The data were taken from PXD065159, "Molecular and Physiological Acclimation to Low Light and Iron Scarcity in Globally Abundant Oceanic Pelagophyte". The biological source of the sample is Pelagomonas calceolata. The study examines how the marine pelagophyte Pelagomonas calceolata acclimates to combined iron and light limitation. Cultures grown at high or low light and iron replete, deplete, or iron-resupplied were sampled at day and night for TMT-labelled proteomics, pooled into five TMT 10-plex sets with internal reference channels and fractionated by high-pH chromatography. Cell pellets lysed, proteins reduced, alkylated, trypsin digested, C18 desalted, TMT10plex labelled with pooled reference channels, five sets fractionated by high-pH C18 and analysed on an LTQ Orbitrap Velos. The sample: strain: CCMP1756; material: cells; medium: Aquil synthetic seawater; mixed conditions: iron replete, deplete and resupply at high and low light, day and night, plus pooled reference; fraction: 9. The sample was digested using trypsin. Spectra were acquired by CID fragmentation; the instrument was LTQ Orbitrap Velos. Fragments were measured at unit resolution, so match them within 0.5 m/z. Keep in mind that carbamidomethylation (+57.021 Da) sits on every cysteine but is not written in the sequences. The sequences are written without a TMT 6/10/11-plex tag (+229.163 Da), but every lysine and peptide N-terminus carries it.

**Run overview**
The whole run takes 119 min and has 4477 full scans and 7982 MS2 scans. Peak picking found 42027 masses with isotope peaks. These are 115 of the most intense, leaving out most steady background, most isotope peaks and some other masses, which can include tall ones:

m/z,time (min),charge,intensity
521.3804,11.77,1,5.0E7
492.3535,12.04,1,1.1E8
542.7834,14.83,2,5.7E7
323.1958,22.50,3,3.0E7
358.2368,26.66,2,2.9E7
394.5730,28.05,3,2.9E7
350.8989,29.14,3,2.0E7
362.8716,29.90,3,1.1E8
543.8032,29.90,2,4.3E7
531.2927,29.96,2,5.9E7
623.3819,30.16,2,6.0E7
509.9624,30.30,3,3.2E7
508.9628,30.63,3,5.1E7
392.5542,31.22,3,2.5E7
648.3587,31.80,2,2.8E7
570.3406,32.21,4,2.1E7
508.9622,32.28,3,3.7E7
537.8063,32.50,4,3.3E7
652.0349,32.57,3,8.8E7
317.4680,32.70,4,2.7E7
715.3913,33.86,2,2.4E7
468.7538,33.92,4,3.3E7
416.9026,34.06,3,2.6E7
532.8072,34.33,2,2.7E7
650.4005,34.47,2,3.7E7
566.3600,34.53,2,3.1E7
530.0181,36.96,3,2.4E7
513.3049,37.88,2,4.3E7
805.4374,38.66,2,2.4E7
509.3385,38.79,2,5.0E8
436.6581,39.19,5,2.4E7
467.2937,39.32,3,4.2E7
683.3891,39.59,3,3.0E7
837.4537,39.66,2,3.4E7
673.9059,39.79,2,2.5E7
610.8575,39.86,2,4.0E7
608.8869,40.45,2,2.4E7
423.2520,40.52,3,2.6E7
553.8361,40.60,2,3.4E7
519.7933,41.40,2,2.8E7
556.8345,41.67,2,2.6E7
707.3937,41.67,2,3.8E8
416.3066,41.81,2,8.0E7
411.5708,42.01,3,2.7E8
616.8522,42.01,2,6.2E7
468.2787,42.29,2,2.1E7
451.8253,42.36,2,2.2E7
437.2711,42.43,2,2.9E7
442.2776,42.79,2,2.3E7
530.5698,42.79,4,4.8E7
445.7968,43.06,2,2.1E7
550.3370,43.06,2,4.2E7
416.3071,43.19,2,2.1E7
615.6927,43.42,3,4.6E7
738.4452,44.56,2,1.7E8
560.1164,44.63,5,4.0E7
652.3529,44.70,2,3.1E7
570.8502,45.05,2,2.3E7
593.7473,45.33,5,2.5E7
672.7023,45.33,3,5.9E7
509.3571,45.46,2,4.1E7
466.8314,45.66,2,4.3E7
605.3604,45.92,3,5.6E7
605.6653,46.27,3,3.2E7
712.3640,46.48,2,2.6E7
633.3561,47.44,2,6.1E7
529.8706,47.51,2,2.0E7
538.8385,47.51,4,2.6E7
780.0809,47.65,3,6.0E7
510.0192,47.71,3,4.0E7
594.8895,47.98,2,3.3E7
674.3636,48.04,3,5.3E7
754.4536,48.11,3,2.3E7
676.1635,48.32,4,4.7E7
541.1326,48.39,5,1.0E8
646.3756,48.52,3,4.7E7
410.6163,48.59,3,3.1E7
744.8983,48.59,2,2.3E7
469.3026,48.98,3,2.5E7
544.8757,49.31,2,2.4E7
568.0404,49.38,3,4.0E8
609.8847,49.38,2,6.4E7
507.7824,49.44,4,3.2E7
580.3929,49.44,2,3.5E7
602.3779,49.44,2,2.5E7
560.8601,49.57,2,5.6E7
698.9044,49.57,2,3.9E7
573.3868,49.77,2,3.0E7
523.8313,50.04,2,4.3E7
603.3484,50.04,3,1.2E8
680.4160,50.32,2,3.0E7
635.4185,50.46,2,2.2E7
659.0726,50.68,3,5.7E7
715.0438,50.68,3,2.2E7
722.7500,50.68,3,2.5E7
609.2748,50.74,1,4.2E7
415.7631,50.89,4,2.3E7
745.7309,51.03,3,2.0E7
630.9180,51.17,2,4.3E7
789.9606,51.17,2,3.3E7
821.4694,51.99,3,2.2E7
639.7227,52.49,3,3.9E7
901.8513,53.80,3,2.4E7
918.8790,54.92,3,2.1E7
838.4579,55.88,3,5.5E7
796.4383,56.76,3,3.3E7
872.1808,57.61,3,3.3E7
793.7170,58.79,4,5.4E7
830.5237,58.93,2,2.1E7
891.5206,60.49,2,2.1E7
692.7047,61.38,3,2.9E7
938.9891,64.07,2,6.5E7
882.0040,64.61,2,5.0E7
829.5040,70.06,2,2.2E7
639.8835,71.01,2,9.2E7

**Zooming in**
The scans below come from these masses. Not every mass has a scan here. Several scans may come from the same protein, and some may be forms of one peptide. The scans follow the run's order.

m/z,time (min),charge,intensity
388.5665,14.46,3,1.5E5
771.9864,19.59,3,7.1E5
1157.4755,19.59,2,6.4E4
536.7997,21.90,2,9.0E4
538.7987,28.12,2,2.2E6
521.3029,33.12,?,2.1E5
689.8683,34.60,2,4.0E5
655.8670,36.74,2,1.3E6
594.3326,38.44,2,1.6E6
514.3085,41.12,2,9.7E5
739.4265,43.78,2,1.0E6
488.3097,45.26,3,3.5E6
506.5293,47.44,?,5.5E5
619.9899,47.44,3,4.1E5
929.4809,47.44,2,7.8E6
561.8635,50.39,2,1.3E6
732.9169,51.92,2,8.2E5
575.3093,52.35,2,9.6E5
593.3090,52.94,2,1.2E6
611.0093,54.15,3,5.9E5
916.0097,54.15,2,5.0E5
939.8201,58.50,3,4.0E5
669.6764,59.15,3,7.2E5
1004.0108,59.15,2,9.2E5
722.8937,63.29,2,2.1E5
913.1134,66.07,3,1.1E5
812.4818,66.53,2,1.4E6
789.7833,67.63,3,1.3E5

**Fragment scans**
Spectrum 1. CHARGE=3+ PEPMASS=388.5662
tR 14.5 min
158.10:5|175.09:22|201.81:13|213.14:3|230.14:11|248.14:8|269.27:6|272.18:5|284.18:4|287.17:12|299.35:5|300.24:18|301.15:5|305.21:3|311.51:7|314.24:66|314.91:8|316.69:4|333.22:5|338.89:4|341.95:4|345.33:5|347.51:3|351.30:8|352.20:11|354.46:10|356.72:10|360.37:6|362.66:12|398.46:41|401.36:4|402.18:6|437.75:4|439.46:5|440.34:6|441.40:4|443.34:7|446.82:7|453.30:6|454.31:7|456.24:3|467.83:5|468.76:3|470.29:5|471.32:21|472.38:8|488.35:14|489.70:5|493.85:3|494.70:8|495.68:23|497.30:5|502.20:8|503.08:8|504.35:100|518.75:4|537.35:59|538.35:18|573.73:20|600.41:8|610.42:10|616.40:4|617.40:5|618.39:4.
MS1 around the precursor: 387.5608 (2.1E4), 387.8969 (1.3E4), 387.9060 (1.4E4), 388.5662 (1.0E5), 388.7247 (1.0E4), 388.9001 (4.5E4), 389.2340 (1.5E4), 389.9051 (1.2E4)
Match: GPSRPAPPR (prob. 99%)
From: PHD-type domain-containing protein (PECAL_2P23380, A0A8J2SCR2)
Ions assigned:
175.09,y1
272.18,y2
287.17,b1
314.24,b4^2
351.30,y3-18
352.20,y3-17
362.66,b5^2
398.46,b6^2
440.34,y4
471.32,b3
472.38,b3+i
495.68,b8^2
537.35,y5
538.35,y5+i

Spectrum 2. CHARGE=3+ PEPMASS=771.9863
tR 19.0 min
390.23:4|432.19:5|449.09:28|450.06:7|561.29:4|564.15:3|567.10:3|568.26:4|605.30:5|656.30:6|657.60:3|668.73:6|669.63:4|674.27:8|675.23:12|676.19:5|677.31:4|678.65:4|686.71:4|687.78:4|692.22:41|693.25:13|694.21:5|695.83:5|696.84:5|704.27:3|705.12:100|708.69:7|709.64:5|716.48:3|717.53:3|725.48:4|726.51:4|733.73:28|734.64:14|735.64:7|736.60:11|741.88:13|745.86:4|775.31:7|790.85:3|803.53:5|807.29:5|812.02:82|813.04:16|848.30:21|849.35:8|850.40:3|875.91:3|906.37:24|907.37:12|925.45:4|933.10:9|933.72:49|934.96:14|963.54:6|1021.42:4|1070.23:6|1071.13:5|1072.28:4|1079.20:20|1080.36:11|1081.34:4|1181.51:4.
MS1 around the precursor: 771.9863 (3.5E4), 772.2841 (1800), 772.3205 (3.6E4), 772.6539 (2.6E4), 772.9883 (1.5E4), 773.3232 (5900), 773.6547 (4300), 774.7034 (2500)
Match: CTNQDRECDVDQDCNR (prob. 99%)
From: Uncharacterized protein (PECAL_5P24030, A0A8J2SX54)
Ions assigned:
390.23,b1
449.09,y3
450.06,y3+i
564.15,y4
605.30,b3
674.27,y5-18
675.23,y5-17
676.19,y5-17+i
692.22,y5
693.25,y5+i
705.12,b9^2
733.73,y11^2
807.29,y6
812.02,b11^2
848.30,b5
849.35,b5+i
875.91,b12^2
906.37,y7
907.37,y7+i
933.72,b13^2
1021.42,y8
1181.51,y9

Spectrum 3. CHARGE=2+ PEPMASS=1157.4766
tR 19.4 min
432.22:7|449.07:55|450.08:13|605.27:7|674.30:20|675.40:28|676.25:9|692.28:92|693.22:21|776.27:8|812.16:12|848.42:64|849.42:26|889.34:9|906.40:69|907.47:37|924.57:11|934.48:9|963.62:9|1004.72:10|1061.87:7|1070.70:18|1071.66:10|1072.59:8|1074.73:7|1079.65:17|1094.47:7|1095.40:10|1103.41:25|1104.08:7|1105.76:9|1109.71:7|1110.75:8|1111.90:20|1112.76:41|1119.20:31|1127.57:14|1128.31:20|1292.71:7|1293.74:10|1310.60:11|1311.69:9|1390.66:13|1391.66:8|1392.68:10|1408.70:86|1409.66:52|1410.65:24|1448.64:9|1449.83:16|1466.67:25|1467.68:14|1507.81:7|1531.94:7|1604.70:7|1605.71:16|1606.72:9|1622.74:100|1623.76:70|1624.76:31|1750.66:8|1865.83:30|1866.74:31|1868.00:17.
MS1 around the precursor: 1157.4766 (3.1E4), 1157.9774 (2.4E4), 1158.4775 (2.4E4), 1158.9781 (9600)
The same neutral mass as scan 2, at another charge and at about the same time. The peaks in common include scan 2's b3, b5, b11^2, y3, y5 and y7.
Match: CTNQDRECDVDQDCNR (prob. 99%)
From: Uncharacterized protein (PECAL_5P24030, A0A8J2SX54)
Ions assigned:
432.22,y3-17
449.07,y3
450.08,y3+i
605.27,b3
674.30,y5-18
692.28,y5
693.22,y5+i
812.16,b11^2
848.42,b5
849.42,b5+i
889.34,y7-17
906.40,y7
907.47,y7+i
1070.70,b15^2
1292.71,y10-18
1293.74,b8
1310.60,y10
1311.69,y10+i
1390.66,b9-18
1391.66,b9-18+i
1408.70,b9
1409.66,b9+i
1448.64,y11-18
1466.67,y11
1467.68,y11+i
1507.81,b10
1604.70,b11-18
1605.71,b11-17
1606.72,b11-17+i
1622.74,b11
1623.76,b11+i
1750.66,b12
1865.83,b13
1866.74,b13+i

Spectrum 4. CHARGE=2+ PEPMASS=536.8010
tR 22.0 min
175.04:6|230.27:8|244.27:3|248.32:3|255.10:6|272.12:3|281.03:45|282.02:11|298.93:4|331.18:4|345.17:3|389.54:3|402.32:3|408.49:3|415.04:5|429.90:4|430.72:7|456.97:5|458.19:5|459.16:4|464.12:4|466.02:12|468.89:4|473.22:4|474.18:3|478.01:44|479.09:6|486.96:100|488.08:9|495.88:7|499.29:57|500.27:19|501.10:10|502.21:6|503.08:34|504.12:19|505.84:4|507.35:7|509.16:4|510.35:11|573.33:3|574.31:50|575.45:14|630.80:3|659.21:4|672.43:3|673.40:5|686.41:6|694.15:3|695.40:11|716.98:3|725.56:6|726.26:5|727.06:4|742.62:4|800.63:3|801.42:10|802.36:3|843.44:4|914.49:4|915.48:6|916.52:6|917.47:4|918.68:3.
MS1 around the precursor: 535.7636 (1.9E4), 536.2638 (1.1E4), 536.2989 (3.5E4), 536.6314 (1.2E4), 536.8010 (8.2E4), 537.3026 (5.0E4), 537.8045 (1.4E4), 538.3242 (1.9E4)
Match: TAGDVQPR (prob. 85%); alternatively anything else (prob. 15%)
From: Amidohydrolase-related domain-containing protein (PECAL_2P06490, A0A8J2SG22)
Ions assigned:
175.04,y1
255.10,y2-17
272.12,y2
331.18,b1
402.32,b2
499.29,y4
500.27,y4+i
574.31,b4
575.45,b4+i
673.40,b5
801.42,b6
802.36,b6+i

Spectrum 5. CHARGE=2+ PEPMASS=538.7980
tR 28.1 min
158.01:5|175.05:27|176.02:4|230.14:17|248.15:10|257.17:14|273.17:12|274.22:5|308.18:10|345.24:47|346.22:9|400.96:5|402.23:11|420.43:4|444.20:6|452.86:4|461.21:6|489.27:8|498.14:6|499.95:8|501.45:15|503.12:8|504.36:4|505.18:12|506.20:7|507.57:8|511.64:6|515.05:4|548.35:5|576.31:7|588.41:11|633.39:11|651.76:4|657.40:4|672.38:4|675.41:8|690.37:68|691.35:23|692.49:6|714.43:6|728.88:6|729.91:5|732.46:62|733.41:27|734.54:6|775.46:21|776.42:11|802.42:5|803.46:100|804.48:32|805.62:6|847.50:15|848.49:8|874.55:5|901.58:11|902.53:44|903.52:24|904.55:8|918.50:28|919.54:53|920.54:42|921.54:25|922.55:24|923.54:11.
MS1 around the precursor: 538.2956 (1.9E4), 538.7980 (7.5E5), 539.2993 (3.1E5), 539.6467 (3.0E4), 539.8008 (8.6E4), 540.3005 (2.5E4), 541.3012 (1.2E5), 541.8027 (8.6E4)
Match: DGSSGGIVR (prob. 99%)
From: Proteasome subunit beta (PCAL00307_LOCUS22057, A0A6S8YMN1)
Ions assigned:
175.05,y1
257.17,y2-17
274.22,y2
345.24,b1
402.23,b2
461.21,a3
489.27,b3
501.45,y5
548.35,a4
576.31,b4
588.41,y6
633.39,b5
657.40,y7-18
672.38,b6-18
675.41,y7
690.37,b6
691.35,b6+i
714.43,y8-18
732.46,y8
733.41,y8+i
775.46,a7
803.46,b7
804.48,b7+i
874.55,a8
902.53,b8
903.52,b8+i

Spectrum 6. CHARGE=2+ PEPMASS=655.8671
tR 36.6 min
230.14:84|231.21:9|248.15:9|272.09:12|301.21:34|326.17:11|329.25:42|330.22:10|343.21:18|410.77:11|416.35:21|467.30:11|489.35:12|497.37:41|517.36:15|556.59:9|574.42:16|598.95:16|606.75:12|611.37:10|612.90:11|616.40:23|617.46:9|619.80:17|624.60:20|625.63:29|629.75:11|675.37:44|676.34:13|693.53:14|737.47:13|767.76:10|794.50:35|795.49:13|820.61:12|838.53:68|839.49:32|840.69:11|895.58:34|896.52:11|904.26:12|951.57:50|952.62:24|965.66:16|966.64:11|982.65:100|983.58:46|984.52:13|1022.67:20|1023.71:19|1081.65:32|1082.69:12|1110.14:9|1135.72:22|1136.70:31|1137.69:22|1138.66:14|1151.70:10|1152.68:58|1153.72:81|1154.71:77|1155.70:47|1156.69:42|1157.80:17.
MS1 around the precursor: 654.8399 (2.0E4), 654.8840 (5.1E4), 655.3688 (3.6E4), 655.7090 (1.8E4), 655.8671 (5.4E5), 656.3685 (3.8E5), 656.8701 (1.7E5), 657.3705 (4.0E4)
Match: VSTGTYIANR (prob. 99%)
From: Proteasome subunit beta (PCAL00307_LOCUS22057, A0A6S8YMN1)
Ions assigned:
301.21,a1
329.25,b1
343.21,y3-17
416.35,b2
489.35,a3
517.36,b3
574.42,b4
675.37,b5
676.34,b5+i
737.47,y6
794.50,y7
795.49,y7+i
820.61,b6-18
838.53,b6
839.49,b6+i
895.58,y8
896.52,y8+i
951.57,b7
952.62,b7+i
982.65,y9
983.58,y9+i
1022.67,b8
1136.70,b9
1137.69,b9+i

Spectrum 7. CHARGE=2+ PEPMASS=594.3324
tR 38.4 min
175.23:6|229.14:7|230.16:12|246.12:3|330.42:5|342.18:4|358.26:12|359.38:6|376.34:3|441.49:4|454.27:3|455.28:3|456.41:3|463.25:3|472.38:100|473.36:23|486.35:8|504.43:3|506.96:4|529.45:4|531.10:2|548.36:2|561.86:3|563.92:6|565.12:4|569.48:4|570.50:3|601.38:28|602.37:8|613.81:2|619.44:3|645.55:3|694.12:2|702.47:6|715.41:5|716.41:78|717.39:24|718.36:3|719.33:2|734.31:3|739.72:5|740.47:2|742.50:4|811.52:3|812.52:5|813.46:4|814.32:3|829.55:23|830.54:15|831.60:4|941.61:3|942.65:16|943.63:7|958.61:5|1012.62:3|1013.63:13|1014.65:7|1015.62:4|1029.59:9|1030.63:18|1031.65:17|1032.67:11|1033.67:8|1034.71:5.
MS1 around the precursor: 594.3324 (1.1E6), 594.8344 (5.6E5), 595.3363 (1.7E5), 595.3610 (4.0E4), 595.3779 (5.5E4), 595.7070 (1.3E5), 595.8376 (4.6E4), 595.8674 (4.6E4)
Match: QQDDLLAR (prob. 99%)
From: EF-hand domain-containing protein (PECAL_1P29220, A0A8J2WUT0)
Ions assigned:
175.23,y1
358.26,b1
472.38,y4
473.36,y4+i
486.35,b2
569.48,y5-18
601.38,b3
602.37,b3+i
702.47,y6
716.41,b4
717.39,b4+i
811.52,b5-18
829.55,b5
830.54,y7
831.60,y7+i
942.65,b6
943.63,b6+i
1013.63,b7
1014.65,b7+i

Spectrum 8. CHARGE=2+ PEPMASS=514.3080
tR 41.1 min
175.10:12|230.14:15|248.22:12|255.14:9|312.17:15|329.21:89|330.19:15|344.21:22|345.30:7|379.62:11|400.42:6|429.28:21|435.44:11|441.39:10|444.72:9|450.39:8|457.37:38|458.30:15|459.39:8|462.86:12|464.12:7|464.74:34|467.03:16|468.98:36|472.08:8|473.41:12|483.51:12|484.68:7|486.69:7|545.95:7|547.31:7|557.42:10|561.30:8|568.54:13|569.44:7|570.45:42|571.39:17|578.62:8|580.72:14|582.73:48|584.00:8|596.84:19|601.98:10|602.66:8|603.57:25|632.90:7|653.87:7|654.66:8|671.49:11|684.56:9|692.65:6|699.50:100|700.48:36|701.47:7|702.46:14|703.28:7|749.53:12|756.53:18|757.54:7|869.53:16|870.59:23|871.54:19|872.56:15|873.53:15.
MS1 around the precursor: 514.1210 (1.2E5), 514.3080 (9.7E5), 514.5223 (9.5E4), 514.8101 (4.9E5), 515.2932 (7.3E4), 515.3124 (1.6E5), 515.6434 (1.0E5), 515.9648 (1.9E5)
Match: NILEGPR (prob. 99%)
From: PHD-type domain-containing protein (PECAL_2P23380, A0A8J2SCR2)
Ions assigned:
175.10,y1
329.21,y3
344.21,b1
429.28,a2
457.37,b2
458.30,y4
570.45,b3
571.39,y5
671.49,a4
684.56,y6
699.50,b4
700.48,b4+i
756.53,b5
757.54,b5+i

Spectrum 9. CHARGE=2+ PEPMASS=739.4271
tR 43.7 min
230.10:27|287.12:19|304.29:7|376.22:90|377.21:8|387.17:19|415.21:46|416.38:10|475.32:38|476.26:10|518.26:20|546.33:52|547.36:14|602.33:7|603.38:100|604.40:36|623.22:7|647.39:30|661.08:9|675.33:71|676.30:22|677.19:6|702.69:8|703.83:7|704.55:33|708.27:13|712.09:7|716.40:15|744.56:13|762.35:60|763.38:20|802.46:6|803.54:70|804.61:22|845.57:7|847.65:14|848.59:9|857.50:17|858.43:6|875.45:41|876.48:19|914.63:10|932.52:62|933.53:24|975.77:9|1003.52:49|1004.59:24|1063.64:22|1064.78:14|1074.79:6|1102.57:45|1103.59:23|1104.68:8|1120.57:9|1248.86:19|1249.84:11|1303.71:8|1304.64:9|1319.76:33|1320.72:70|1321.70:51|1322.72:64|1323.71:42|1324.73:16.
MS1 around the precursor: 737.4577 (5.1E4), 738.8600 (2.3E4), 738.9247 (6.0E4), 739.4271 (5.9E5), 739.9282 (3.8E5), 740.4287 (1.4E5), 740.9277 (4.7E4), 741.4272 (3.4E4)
Match: GQMESIGAVK (prob. 99%)
From: RRM domain-containing protein (PECAL_4P01170, A0A8J2X002)
Ions assigned:
287.12,b1
376.22,y1
377.21,y1+i
387.17,a2
415.21,b2
416.38,b2+i
475.32,y2
476.26,y2+i
518.26,a3
546.33,y3
547.36,y3+i
603.38,y4
604.40,y4+i
647.39,a4
675.33,b4
676.30,b4+i
716.40,y5
762.35,b5
763.38,b5+i
803.54,y6
804.61,y6+i
857.50,b6-18
875.45,b6
876.48,b6+i
932.52,y7
933.53,y7+i
1003.52,b8
1004.59,b8+i
1063.64,y8
1064.78,y8+i
1102.57,b9
1103.59,b9+i

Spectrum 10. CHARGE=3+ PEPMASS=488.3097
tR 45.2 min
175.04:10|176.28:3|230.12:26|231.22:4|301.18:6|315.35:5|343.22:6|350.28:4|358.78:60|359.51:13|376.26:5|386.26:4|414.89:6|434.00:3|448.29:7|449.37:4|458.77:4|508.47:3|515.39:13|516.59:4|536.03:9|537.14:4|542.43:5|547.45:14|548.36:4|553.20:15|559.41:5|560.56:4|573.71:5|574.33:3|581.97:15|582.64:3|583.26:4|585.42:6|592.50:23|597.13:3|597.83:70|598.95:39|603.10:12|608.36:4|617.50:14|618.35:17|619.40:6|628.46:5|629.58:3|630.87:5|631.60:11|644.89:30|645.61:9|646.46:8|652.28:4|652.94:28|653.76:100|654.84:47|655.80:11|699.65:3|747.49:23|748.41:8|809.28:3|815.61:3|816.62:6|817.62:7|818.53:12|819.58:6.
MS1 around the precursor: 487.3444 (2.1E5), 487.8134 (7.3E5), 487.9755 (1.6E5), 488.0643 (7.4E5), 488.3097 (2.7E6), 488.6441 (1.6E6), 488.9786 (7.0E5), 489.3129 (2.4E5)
Match: AFVAEAIKR (prob. 99%)
From: Proteasome subunit beta (PCAL00307_LOCUS22057, A0A6S8YMN1)
Ions assigned:
175.04,y1
301.18,b1
358.78,y4^2
448.29,b2
508.47,y7^2
515.39,y2-17
516.59,y2-17+i
547.45,b3
548.36,b3+i
581.97,y8^2
618.35,b4
619.40,b4+i
644.89,b8^2
645.61,y3
747.49,b5
748.41,b5+i
818.53,b6
819.58,b6+i

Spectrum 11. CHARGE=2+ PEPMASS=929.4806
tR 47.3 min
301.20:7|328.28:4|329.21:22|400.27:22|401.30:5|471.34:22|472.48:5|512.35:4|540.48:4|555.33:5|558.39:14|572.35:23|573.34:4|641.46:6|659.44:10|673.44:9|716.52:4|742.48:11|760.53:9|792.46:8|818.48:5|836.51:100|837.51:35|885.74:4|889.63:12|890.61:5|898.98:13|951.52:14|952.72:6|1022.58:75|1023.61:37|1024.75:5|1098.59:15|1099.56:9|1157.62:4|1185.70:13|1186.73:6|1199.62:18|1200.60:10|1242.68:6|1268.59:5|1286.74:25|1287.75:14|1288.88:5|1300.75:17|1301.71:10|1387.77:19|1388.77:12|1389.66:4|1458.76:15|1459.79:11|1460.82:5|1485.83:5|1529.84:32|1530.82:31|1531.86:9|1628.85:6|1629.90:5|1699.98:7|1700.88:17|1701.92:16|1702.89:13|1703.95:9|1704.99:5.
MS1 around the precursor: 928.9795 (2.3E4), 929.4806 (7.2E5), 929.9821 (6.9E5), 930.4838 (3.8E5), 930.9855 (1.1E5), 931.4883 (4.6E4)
Match: VAASTTFDYTPAATGR (prob. 99%)
From: Uncharacterized protein (PECAL_5P24030, A0A8J2SX54)
Ions assigned:
301.20,a1
329.21,b1
400.27,b2
401.30,b2+i
471.34,b3
472.48,b3+i
540.48,b4-18
555.33,y6-17
558.39,b4
572.35,y6
573.34,y6+i
641.46,b5-18
659.44,b5
673.44,y7
742.48,b6-18
760.53,b6
818.48,y8-18
836.51,y8
837.51,y8+i
889.63,b7-18
890.61,b7-18+i
951.52,y9
952.72,y9+i
1022.58,b8
1023.61,b8+i
1098.59,y10
1099.56,y10+i
1157.62,a9
1185.70,b9
1186.73,b9+i
1199.62,y11
1200.60,y11+i
1268.59,b10-18
1286.74,b10
1287.75,b10+i
1300.75,y12
1301.71,y12+i
1387.77,y13
1388.77,y13+i
1458.76,y14
1459.79,y14+i
1529.84,y15
1530.82,y15+i

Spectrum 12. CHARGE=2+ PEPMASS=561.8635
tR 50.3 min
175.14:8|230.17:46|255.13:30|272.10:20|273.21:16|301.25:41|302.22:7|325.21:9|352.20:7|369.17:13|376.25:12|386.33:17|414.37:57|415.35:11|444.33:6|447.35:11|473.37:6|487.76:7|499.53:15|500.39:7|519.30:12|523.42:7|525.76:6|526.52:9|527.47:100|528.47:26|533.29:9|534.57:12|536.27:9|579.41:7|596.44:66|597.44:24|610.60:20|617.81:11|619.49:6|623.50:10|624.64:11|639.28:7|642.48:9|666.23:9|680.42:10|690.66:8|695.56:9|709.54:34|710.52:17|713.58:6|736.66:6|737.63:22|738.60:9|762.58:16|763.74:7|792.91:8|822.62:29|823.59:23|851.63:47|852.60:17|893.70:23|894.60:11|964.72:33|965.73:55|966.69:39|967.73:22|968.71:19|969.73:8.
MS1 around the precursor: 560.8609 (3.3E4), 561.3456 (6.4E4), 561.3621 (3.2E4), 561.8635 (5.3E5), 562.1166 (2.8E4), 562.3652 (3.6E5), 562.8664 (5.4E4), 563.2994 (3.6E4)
Match: ALLPLNPR (prob. 99%)
From: PA domain-containing protein (PECAL_3P10090, A0A8J2SN61)
Ions assigned:
175.14,y1
301.25,b1
386.33,y3
414.37,b2
415.35,b2+i
499.53,a3 or y4
527.47,b3
528.47,b3+i
579.41,y5-17
596.44,y5
597.44,y5+i
624.64,b4
709.54,y6
710.52,y6+i
737.63,b5
738.60,b5+i
822.62,y7
851.63,b6
852.60,b6+i

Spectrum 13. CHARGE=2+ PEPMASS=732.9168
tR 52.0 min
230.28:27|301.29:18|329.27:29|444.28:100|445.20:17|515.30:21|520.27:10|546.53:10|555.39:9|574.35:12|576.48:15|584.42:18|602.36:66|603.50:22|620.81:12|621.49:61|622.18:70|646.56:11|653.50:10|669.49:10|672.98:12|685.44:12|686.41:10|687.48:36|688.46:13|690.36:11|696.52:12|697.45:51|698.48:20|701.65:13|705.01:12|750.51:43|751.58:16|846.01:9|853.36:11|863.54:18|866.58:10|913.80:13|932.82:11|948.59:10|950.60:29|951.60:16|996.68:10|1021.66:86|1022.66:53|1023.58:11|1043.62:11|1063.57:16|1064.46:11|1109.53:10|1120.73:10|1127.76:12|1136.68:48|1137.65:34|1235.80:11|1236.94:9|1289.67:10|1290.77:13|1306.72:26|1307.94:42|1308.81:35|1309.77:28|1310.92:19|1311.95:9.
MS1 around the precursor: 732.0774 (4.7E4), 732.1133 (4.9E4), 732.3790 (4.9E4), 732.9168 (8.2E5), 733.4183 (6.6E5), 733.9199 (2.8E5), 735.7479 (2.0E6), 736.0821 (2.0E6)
Match: VDASLPTTLYR (prob. 99%)
From: Uncharacterized protein (PECAL_5P24030, A0A8J2SX54)
Ions assigned:
301.29,a1
329.27,b1
444.28,b2
445.20,b2+i
515.30,b3
574.35,a4
584.42,b4-18
602.36,b4
603.50,b4+i
653.50,y5
697.45,b5-18
698.48,b5-18+i
750.51,y6
751.58,y6+i
863.54,y7
950.60,y8
951.60,y8+i
996.68,b8-18
1021.66,y9
1022.66,y9+i
1127.76,b9
1136.68,y10
1137.65,y10+i
1290.77,b10

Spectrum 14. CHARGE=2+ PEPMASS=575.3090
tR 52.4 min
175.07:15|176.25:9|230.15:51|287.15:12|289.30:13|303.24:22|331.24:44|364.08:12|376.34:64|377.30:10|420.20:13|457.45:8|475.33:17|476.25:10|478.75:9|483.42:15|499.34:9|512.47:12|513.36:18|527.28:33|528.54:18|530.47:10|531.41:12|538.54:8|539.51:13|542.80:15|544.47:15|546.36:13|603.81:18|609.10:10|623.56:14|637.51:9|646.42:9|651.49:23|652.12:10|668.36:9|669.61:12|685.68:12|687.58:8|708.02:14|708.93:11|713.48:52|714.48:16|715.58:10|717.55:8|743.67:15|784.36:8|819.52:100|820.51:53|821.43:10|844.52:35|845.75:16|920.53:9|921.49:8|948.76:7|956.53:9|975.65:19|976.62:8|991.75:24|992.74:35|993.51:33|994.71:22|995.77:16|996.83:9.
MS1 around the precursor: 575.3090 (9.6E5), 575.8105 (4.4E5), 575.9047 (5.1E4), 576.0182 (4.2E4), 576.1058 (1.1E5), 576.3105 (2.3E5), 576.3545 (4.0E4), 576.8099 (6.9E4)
Match: TPVWMMR (prob. 85%); alternatively anything else (prob. 15%)
From: Uroporphyrinogen decarboxylase (PCAL00307_LOCUS4032, A0A7S4E3W5)
Ions assigned:
175.07,y1
303.24,a1
331.24,b1
420.20,y3-17
499.34,a3
527.28,b3
713.48,b4
714.48,b4+i
819.52,y6
820.51,y6+i
844.52,b5
975.65,b6
976.62,b6+i

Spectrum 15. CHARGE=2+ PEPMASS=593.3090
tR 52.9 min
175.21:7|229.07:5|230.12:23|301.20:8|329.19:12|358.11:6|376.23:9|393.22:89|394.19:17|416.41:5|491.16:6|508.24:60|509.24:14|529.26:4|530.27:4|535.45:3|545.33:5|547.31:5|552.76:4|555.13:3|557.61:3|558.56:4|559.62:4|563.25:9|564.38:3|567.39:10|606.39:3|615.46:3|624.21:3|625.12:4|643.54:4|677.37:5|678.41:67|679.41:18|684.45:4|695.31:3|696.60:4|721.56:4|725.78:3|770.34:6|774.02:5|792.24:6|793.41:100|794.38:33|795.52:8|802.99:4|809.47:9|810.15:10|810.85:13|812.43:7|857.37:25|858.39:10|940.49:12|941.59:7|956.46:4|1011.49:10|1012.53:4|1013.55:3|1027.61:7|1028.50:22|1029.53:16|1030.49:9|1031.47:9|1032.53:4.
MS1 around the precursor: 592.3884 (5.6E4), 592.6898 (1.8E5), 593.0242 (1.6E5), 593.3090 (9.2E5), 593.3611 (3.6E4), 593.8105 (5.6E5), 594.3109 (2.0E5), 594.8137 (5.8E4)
Match: VSFDDFAR (prob. 99%)
From: EF-hand domain-containing protein (PECAL_1P29220, A0A8J2WUT0)
Ions assigned:
175.21,y1
229.07,y2-17
301.20,a1
329.19,b1
376.23,y3-17
393.22,y3
394.19,y3+i
416.41,b2
491.16,y4-17
508.24,y4
509.24,y4+i
535.45,a3
545.33,b3-18
563.25,b3
564.38,b3+i
678.41,b4
679.41,b4+i
770.34,y6
793.41,b5
794.38,b5+i
857.37,y7
858.39,y7+i
940.49,b6
941.59,b6+i
1011.49,b7
1012.53,b7+i

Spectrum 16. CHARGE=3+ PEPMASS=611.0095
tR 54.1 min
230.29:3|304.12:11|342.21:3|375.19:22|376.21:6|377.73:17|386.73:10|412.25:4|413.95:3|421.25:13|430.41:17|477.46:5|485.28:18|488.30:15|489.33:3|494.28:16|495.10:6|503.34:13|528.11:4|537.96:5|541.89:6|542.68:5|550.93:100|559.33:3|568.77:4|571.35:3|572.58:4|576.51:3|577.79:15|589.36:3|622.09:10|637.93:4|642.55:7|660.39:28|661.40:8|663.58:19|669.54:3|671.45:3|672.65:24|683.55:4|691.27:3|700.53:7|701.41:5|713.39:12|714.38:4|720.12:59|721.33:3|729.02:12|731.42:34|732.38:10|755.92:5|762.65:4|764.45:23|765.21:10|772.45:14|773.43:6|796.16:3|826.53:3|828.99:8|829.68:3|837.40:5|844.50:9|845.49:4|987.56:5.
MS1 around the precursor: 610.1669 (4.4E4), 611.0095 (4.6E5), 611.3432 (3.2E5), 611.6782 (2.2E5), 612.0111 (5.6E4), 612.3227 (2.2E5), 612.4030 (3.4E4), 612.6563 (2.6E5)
Match: TATPTASQLAATLAER (prob. 99%)
From: DhaK domain-containing protein (PCAL00307_LOCUS17446, A0A7S4EBD5)
Ions assigned:
304.12,y2
375.19,y3
376.21,y3+i
386.73,b6^2
430.41,b7^2
485.28,b3-18 or b8-18^2
488.30,y4
489.33,y4+i
494.28,b8^2
503.34,b3
550.93,b9^2
571.35,y5-18
589.36,y5
622.09,b11^2
660.39,y6
661.40,y6+i
663.58,b12-18^2
672.65,b12^2
713.39,y7-18
720.12,b13-18^2
729.02,b13^2
731.42,y7
732.38,y7+i
764.45,b14^2
772.45,b6
773.43,b6+i
826.53,y8-18
828.99,b15^2
844.50,y8
845.49,y8+i
987.56,b8

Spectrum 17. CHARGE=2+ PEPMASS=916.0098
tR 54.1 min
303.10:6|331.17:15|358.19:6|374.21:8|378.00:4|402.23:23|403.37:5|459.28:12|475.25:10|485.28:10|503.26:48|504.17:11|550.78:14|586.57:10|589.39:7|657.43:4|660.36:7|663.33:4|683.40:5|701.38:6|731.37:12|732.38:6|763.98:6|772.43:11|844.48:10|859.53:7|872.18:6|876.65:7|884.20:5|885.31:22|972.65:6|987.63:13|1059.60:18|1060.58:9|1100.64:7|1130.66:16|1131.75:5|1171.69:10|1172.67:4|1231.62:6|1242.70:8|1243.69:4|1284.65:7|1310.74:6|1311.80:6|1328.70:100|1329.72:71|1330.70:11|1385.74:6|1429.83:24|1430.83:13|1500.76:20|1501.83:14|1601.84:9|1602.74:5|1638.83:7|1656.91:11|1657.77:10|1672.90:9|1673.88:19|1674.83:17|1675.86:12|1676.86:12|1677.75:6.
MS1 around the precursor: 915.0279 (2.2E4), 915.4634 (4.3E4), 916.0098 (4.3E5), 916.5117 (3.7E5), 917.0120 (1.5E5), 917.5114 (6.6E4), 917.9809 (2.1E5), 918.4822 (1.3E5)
Same neutral mass as scan 16, at another charge and at about the same time. The peaks in common include scan 16's b3, b6, b8, y5, y6, y7 and y8.
Match: TATPTASQLAATLAER (prob. 99%)
From: DhaK domain-containing protein (PCAL00307_LOCUS17446, A0A7S4EBD5)
Ions assigned:
303.10,a1
331.17,b1
358.19,y3-17
374.21,a2
402.23,b2
403.37,b2+i
475.25,a3
485.28,b3-18
503.26,b3
504.17,b3+i
589.39,y5
660.36,y6
683.40,b5-18
701.38,b5
731.37,y7
732.38,y7+i
772.43,b6
844.48,y8
859.53,b7
972.65,y9
987.63,b8
1059.60,y10
1060.58,y10+i
1100.64,b9
1130.66,y11
1131.75,y11+i
1171.69,b10
1172.67,b10+i
1231.62,y12
1242.70,b11
1243.69,b11+i
1310.74,y13-18
1311.80,y13-18+i
1328.70,y13
1329.72,y13+i
1429.83,y14
1430.83,y14+i
1500.76,y15
1501.83,y15+i
1638.83,b15-18
1656.91,b15
1657.77,b15+i

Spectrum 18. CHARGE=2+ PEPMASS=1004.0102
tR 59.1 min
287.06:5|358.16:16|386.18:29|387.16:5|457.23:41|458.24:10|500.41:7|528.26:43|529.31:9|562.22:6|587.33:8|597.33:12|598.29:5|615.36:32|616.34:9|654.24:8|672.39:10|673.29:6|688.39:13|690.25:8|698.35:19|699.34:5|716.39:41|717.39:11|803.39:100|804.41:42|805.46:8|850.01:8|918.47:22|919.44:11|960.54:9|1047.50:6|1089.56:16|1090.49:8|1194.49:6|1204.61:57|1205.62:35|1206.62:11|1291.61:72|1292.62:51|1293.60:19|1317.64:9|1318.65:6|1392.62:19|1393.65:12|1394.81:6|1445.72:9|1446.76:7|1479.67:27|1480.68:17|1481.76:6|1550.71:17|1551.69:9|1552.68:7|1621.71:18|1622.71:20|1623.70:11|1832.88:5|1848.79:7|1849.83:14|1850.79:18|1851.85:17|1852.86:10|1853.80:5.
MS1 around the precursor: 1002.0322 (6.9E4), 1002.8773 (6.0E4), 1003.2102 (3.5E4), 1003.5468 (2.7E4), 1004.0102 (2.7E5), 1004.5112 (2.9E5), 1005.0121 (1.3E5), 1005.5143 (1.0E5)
Match: GVAASTPFEDIQSNWR (prob. 99%)
From: Rubredoxin-like domain-containing protein (PCAL00307_LOCUS6129, A0A7S3ZQG5)
Ions assigned:
287.06,b1
358.16,a2
386.18,b2
387.16,b2+i
457.23,b3 or y3-18
500.41,a4
528.26,b4
529.31,b4+i
562.22,y4
587.33,a5
597.33,b5-18
598.29,b5-18+i
615.36,b5
616.34,b5+i
672.39,y5-18
688.39,a6
690.25,y5
698.35,b6-18
716.39,b6
717.39,b6+i
803.39,y6
804.41,y6+i
918.47,y7
919.44,y7+i
960.54,b8
1047.50,y8
1089.56,b9
1090.49,b9+i
1194.49,y9
1204.61,b10
1205.62,b10+i
1291.61,y10
1292.62,y10+i
1317.64,b11
1318.65,b11+i
1392.62,y11
1393.65,y11+i
1445.72,b12
1446.76,b12+i
1479.67,y12
1480.68,y12+i
1550.71,y13
1551.69,y13+i
1621.71,y14
1622.71,y14+i
1832.88,b15

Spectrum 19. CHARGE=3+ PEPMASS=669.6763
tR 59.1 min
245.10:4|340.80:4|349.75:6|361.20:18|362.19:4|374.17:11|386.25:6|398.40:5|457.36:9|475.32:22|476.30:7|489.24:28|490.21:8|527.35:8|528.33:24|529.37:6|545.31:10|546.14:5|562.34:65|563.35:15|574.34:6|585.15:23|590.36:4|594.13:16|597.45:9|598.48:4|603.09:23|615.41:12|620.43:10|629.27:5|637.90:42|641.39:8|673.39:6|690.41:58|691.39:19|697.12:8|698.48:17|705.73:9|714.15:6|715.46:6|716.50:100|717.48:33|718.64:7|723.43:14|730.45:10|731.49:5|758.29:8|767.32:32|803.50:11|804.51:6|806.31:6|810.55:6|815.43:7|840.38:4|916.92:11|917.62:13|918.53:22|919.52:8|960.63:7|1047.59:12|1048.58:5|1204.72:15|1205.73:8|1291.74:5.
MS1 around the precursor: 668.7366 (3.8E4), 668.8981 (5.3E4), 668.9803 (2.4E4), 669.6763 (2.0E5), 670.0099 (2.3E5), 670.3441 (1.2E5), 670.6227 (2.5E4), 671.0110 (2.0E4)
The same neutral mass as scan 18, in a different charge state and at about the same time. The peaks in common include that scan's b8, b10, y4, y5, y6, y7, y8 and y10.
Match: GVAASTPFEDIQSNWR (prob. 99%)
From: Rubredoxin-like domain-containing protein (PCAL00307_LOCUS6129, A0A7S3ZQG5)
Ions assigned:
361.20,y2
362.19,y2+i
386.25,b2
457.36,b3
475.32,y3
476.30,y3+i
528.33,b4
529.37,b4+i
545.31,y4-17 or b9^2
562.34,y4
563.35,y4+i
594.13,b10-18^2
597.45,b5-18
598.48,b5-18+i
603.09,b10^2
615.41,b5
673.39,y5-17
690.41,y5
691.39,y5+i
697.12,y11^2
698.48,b6-18
716.50,b6
717.48,b6+i
723.43,b12^2
767.32,b13^2
803.50,y6
804.51,y6+i
916.92,b15^2
918.53,y7
919.52,y7+i
960.63,b8
1047.59,y8
1048.58,y8+i
1204.72,b10
1205.73,b10+i
1291.74,y10

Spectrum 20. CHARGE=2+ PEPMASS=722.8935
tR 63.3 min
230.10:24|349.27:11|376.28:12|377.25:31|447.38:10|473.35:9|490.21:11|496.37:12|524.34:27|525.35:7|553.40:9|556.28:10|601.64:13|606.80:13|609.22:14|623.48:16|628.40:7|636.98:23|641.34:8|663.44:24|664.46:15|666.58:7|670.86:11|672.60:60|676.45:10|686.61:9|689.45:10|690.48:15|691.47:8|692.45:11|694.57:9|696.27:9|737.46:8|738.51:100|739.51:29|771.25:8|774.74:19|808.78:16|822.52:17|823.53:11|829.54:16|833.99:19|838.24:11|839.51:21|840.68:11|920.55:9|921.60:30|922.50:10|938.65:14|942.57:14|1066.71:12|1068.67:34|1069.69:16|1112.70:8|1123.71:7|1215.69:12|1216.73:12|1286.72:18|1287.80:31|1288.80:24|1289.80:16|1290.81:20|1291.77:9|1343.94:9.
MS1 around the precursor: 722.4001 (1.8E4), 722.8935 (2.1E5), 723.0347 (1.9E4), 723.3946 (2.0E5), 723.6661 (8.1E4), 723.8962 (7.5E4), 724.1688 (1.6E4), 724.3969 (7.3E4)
Match: FFVDTVQGFR (prob. 99%)
From: Uroporphyrinogen decarboxylase (PCAL00307_LOCUS4032, A0A7S4E3W5)
Ions assigned:
349.27,a1
377.25,b1
496.37,a2
524.34,b2
525.35,b2+i
623.48,b3
689.45,y6-18
690.48,y6-17
691.47,y6-17+i
738.51,b4
739.51,b4+i
822.52,y7
823.53,y7+i
839.51,b5
840.68,b5+i
920.55,b6-18
921.60,y8
922.50,y8+i
938.65,b6
1066.71,b7
1068.67,y9
1069.69,y9+i
1123.71,b8

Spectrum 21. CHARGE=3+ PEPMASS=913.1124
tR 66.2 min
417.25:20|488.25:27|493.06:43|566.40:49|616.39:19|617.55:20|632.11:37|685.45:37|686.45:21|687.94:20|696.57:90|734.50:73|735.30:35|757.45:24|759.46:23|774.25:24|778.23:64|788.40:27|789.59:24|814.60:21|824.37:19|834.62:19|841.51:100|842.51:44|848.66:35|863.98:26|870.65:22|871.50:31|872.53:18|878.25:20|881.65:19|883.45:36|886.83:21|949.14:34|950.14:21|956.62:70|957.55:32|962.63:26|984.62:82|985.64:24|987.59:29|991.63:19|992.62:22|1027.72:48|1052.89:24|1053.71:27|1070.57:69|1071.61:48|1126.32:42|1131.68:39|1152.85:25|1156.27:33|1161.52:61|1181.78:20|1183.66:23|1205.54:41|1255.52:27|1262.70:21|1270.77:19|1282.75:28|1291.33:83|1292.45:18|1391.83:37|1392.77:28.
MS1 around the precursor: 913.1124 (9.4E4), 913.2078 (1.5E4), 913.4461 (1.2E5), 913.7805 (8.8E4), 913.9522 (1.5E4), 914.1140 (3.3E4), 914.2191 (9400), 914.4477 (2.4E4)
Match: GDINGANIFMEYINDPQQAQNR (prob. 99%)
From: RRM domain-containing protein (PECAL_4P01170, A0A8J2X002)
Ions assigned:
417.25,y3
488.25,y4
616.39,y5
696.57,b11^2
757.45,b6
778.23,b12^2
834.62,b13^2
841.51,y7
842.51,y7+i
871.50,b7
872.53,b7+i
949.14,b15^2
956.62,y8
957.55,y8+i
984.62,b8
985.64,b8+i
1070.57,y9
1071.61,y9+i
1131.68,b9
1161.52,b19^2
1183.66,y10
1262.70,b10
1391.83,b11
1392.77,b11+i

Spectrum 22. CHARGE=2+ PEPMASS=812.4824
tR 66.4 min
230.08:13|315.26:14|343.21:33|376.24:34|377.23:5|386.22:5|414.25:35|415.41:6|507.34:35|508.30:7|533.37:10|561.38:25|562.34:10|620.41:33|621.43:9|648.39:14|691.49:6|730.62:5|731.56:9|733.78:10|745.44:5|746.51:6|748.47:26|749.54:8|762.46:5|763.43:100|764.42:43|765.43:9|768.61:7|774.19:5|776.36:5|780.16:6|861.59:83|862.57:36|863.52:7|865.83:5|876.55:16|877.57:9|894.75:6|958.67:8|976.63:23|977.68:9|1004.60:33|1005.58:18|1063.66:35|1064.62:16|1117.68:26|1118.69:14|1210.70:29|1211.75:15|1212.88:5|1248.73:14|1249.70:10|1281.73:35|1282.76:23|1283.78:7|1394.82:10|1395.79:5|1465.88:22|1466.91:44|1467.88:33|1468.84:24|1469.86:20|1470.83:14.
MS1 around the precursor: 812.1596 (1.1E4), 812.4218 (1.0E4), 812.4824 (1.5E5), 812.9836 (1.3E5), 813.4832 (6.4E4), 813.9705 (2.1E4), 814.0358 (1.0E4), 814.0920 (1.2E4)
Match: LAFSDLQLMK (prob. 99%)
From: Uncharacterized protein (PECAL_2P14220, A0A8J2SBB4)
Ions assigned:
315.26,a1
343.21,b1
376.24,y1
377.23,y1+i
386.22,a2
414.25,b2
415.41,b2+i
507.34,y2
508.30,y2+i
533.37,a3
561.38,b3
562.34,b3+i
620.41,y3
621.43,y3+i
648.39,b4
730.62,y4-18
745.44,b5-18
746.51,b5-17
748.47,y4
749.54,y4+i
763.43,b5
764.42,b5+i
861.59,y5
862.57,y5+i
876.55,b6
877.57,b6+i
958.67,y6-18
976.63,y6
977.68,y6+i
1004.60,b7
1005.58,b7+i
1063.66,y7
1064.62,y7+i
1117.68,b8
1118.69,b8+i
1210.70,y8
1211.75,y8+i
1248.73,b9
1249.70,b9+i
1281.73,y9
1282.76,y9+i

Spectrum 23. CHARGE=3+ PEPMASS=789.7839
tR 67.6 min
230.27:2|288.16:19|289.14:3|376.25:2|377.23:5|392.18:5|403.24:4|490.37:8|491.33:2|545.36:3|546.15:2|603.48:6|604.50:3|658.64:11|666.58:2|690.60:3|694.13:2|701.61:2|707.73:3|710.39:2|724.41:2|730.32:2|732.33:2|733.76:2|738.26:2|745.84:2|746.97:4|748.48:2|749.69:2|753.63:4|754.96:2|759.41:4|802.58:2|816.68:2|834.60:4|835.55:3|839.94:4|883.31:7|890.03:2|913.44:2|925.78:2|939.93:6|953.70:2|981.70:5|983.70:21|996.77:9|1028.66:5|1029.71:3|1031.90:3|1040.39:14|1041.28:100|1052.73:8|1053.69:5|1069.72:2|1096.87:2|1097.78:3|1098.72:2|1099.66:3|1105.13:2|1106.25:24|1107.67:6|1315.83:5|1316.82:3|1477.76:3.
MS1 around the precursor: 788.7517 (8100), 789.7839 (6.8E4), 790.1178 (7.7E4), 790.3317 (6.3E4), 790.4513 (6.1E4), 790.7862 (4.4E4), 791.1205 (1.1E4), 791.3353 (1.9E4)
Match: FLLSSGFAPETLKDDLR (prob. 99%)
From: Carboxypeptidase (PCAL00307_LOCUS18044, A0A7S4EBU0)
Ions assigned:
288.16,y2
377.23,b1
403.24,y3
490.37,b2
491.33,b2+i
545.36,y7^2
603.48,b3
604.50,b3+i
658.64,y9^2
746.97,b12^2
834.60,b6
835.55,b6+i
883.31,y14^2
925.78,b13^2
939.93,y15^2
981.70,b7
1040.39,b15^2
1052.73,b8
1053.69,b8+i
1315.83,y9
1316.82,y9+i

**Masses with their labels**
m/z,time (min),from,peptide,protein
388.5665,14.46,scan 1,GPSRPAPPR,PHD-type domain-containing protein (A0A8J2SCR2)
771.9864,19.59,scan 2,CTNQDRECDVDQDCNR,Uncharacterized protein (A0A8J2SX54)
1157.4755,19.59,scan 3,CTNQDRECDVDQDCNR,Uncharacterized protein (A0A8J2SX54)
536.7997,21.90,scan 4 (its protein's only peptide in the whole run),TAGDVQPR,Amidohydrolase-related domain-containing protein (A0A8J2SG22) (rests on one peptide)
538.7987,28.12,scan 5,DGSSGGIVR,Proteasome subunit beta (A0A6S8YMN1)
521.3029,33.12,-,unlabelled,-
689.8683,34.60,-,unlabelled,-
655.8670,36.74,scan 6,VSTGTYIANR,Proteasome subunit beta (A0A6S8YMN1)
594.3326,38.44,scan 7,QQDDLLAR,EF-hand domain-containing protein (A0A8J2WUT0)
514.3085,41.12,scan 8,NILEGPR,PHD-type domain-containing protein (A0A8J2SCR2)
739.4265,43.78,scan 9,GQMESIGAVK,RRM domain-containing protein (A0A8J2X002)
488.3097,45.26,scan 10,AFVAEAIKR,Proteasome subunit beta (A0A6S8YMN1)
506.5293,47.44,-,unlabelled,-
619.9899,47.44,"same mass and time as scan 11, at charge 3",VAASTTFDYTPAATGR,Uncharacterized protein (A0A8J2SX54)
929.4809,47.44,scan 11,VAASTTFDYTPAATGR,Uncharacterized protein (A0A8J2SX54)
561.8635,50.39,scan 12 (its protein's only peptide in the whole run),ALLPLNPR,PA domain-containing protein (A0A8J2SN61) (rests on one peptide)
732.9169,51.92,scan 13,VDASLPTTLYR,Uncharacterized protein (A0A8J2SX54)
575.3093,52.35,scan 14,TPVWMMR,Uroporphyrinogen decarboxylase (A0A7S4E3W5)
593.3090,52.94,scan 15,VSFDDFAR,EF-hand domain-containing protein (A0A8J2WUT0)
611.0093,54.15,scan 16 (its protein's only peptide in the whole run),TATPTASQLAATLAER,DhaK domain-containing protein (A0A7S4EBD5) (rests on one peptide)
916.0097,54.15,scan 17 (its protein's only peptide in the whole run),TATPTASQLAATLAER,DhaK domain-containing protein (A0A7S4EBD5) (rests on one peptide)
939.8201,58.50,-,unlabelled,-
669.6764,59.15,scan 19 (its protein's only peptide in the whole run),GVAASTPFEDIQSNWR,Rubredoxin-like domain-containing protein (A0A7S3ZQG5) (rests on one peptide)
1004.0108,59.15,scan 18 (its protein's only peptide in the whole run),GVAASTPFEDIQSNWR,Rubredoxin-like domain-containing protein (A0A7S3ZQG5) (rests on one peptide)
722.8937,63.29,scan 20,FFVDTVQGFR,Uroporphyrinogen decarboxylase (A0A7S4E3W5)
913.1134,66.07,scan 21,GDINGANIFMEYINDPQQAQNR,RRM domain-containing protein (A0A8J2X002)
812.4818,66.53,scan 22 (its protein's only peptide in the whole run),LAFSDLQLMK,Uncharacterized protein (A0A8J2SBB4) (rests on one peptide)
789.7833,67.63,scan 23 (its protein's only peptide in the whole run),FLLSSGFAPETLKDDLR,Carboxypeptidase (A0A7S4EBU0) (rests on one peptide)

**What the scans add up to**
- Scans 1 and 8: 2 peptides of PHD-type domain-containing protein (PECAL_2P23380, A0A8J2SCR2). These scans cover residues 55-63 and 324-330 of its 392 residues.
- Scans 2, 3, 11 and 13: 3 peptides of Uncharacterized protein (PECAL_5P24030, A0A8J2SX54). These scans cover residues 581-596, 1045-1055 and 2151-2166 of its 2474 residues.
- Scans 5, 6 and 10: 3 peptides of Proteasome subunit beta (PCAL00307_LOCUS22057, A0A6S8YMN1). These scans cover residues 42-51, 176-184 and 189-197 of its 213 residues.
- Scans 7 and 15: 2 peptides of EF-hand domain-containing protein (PECAL_1P29220, A0A8J2WUT0). These scans cover residues 78-85 and 204-211 of its 233 residues.
- Scans 9 and 21: 2 peptides of RRM domain-containing protein (PECAL_4P01170, A0A8J2X002). These scans cover residues 127-148 and 191-200 of its 248 residues.
- Scans 14 and 20: 2 peptides of Uroporphyrinogen decarboxylase (PCAL00307_LOCUS4032, A0A7S4E3W5). These scans cover residues 67-73 and 393-402 of its 404 residues.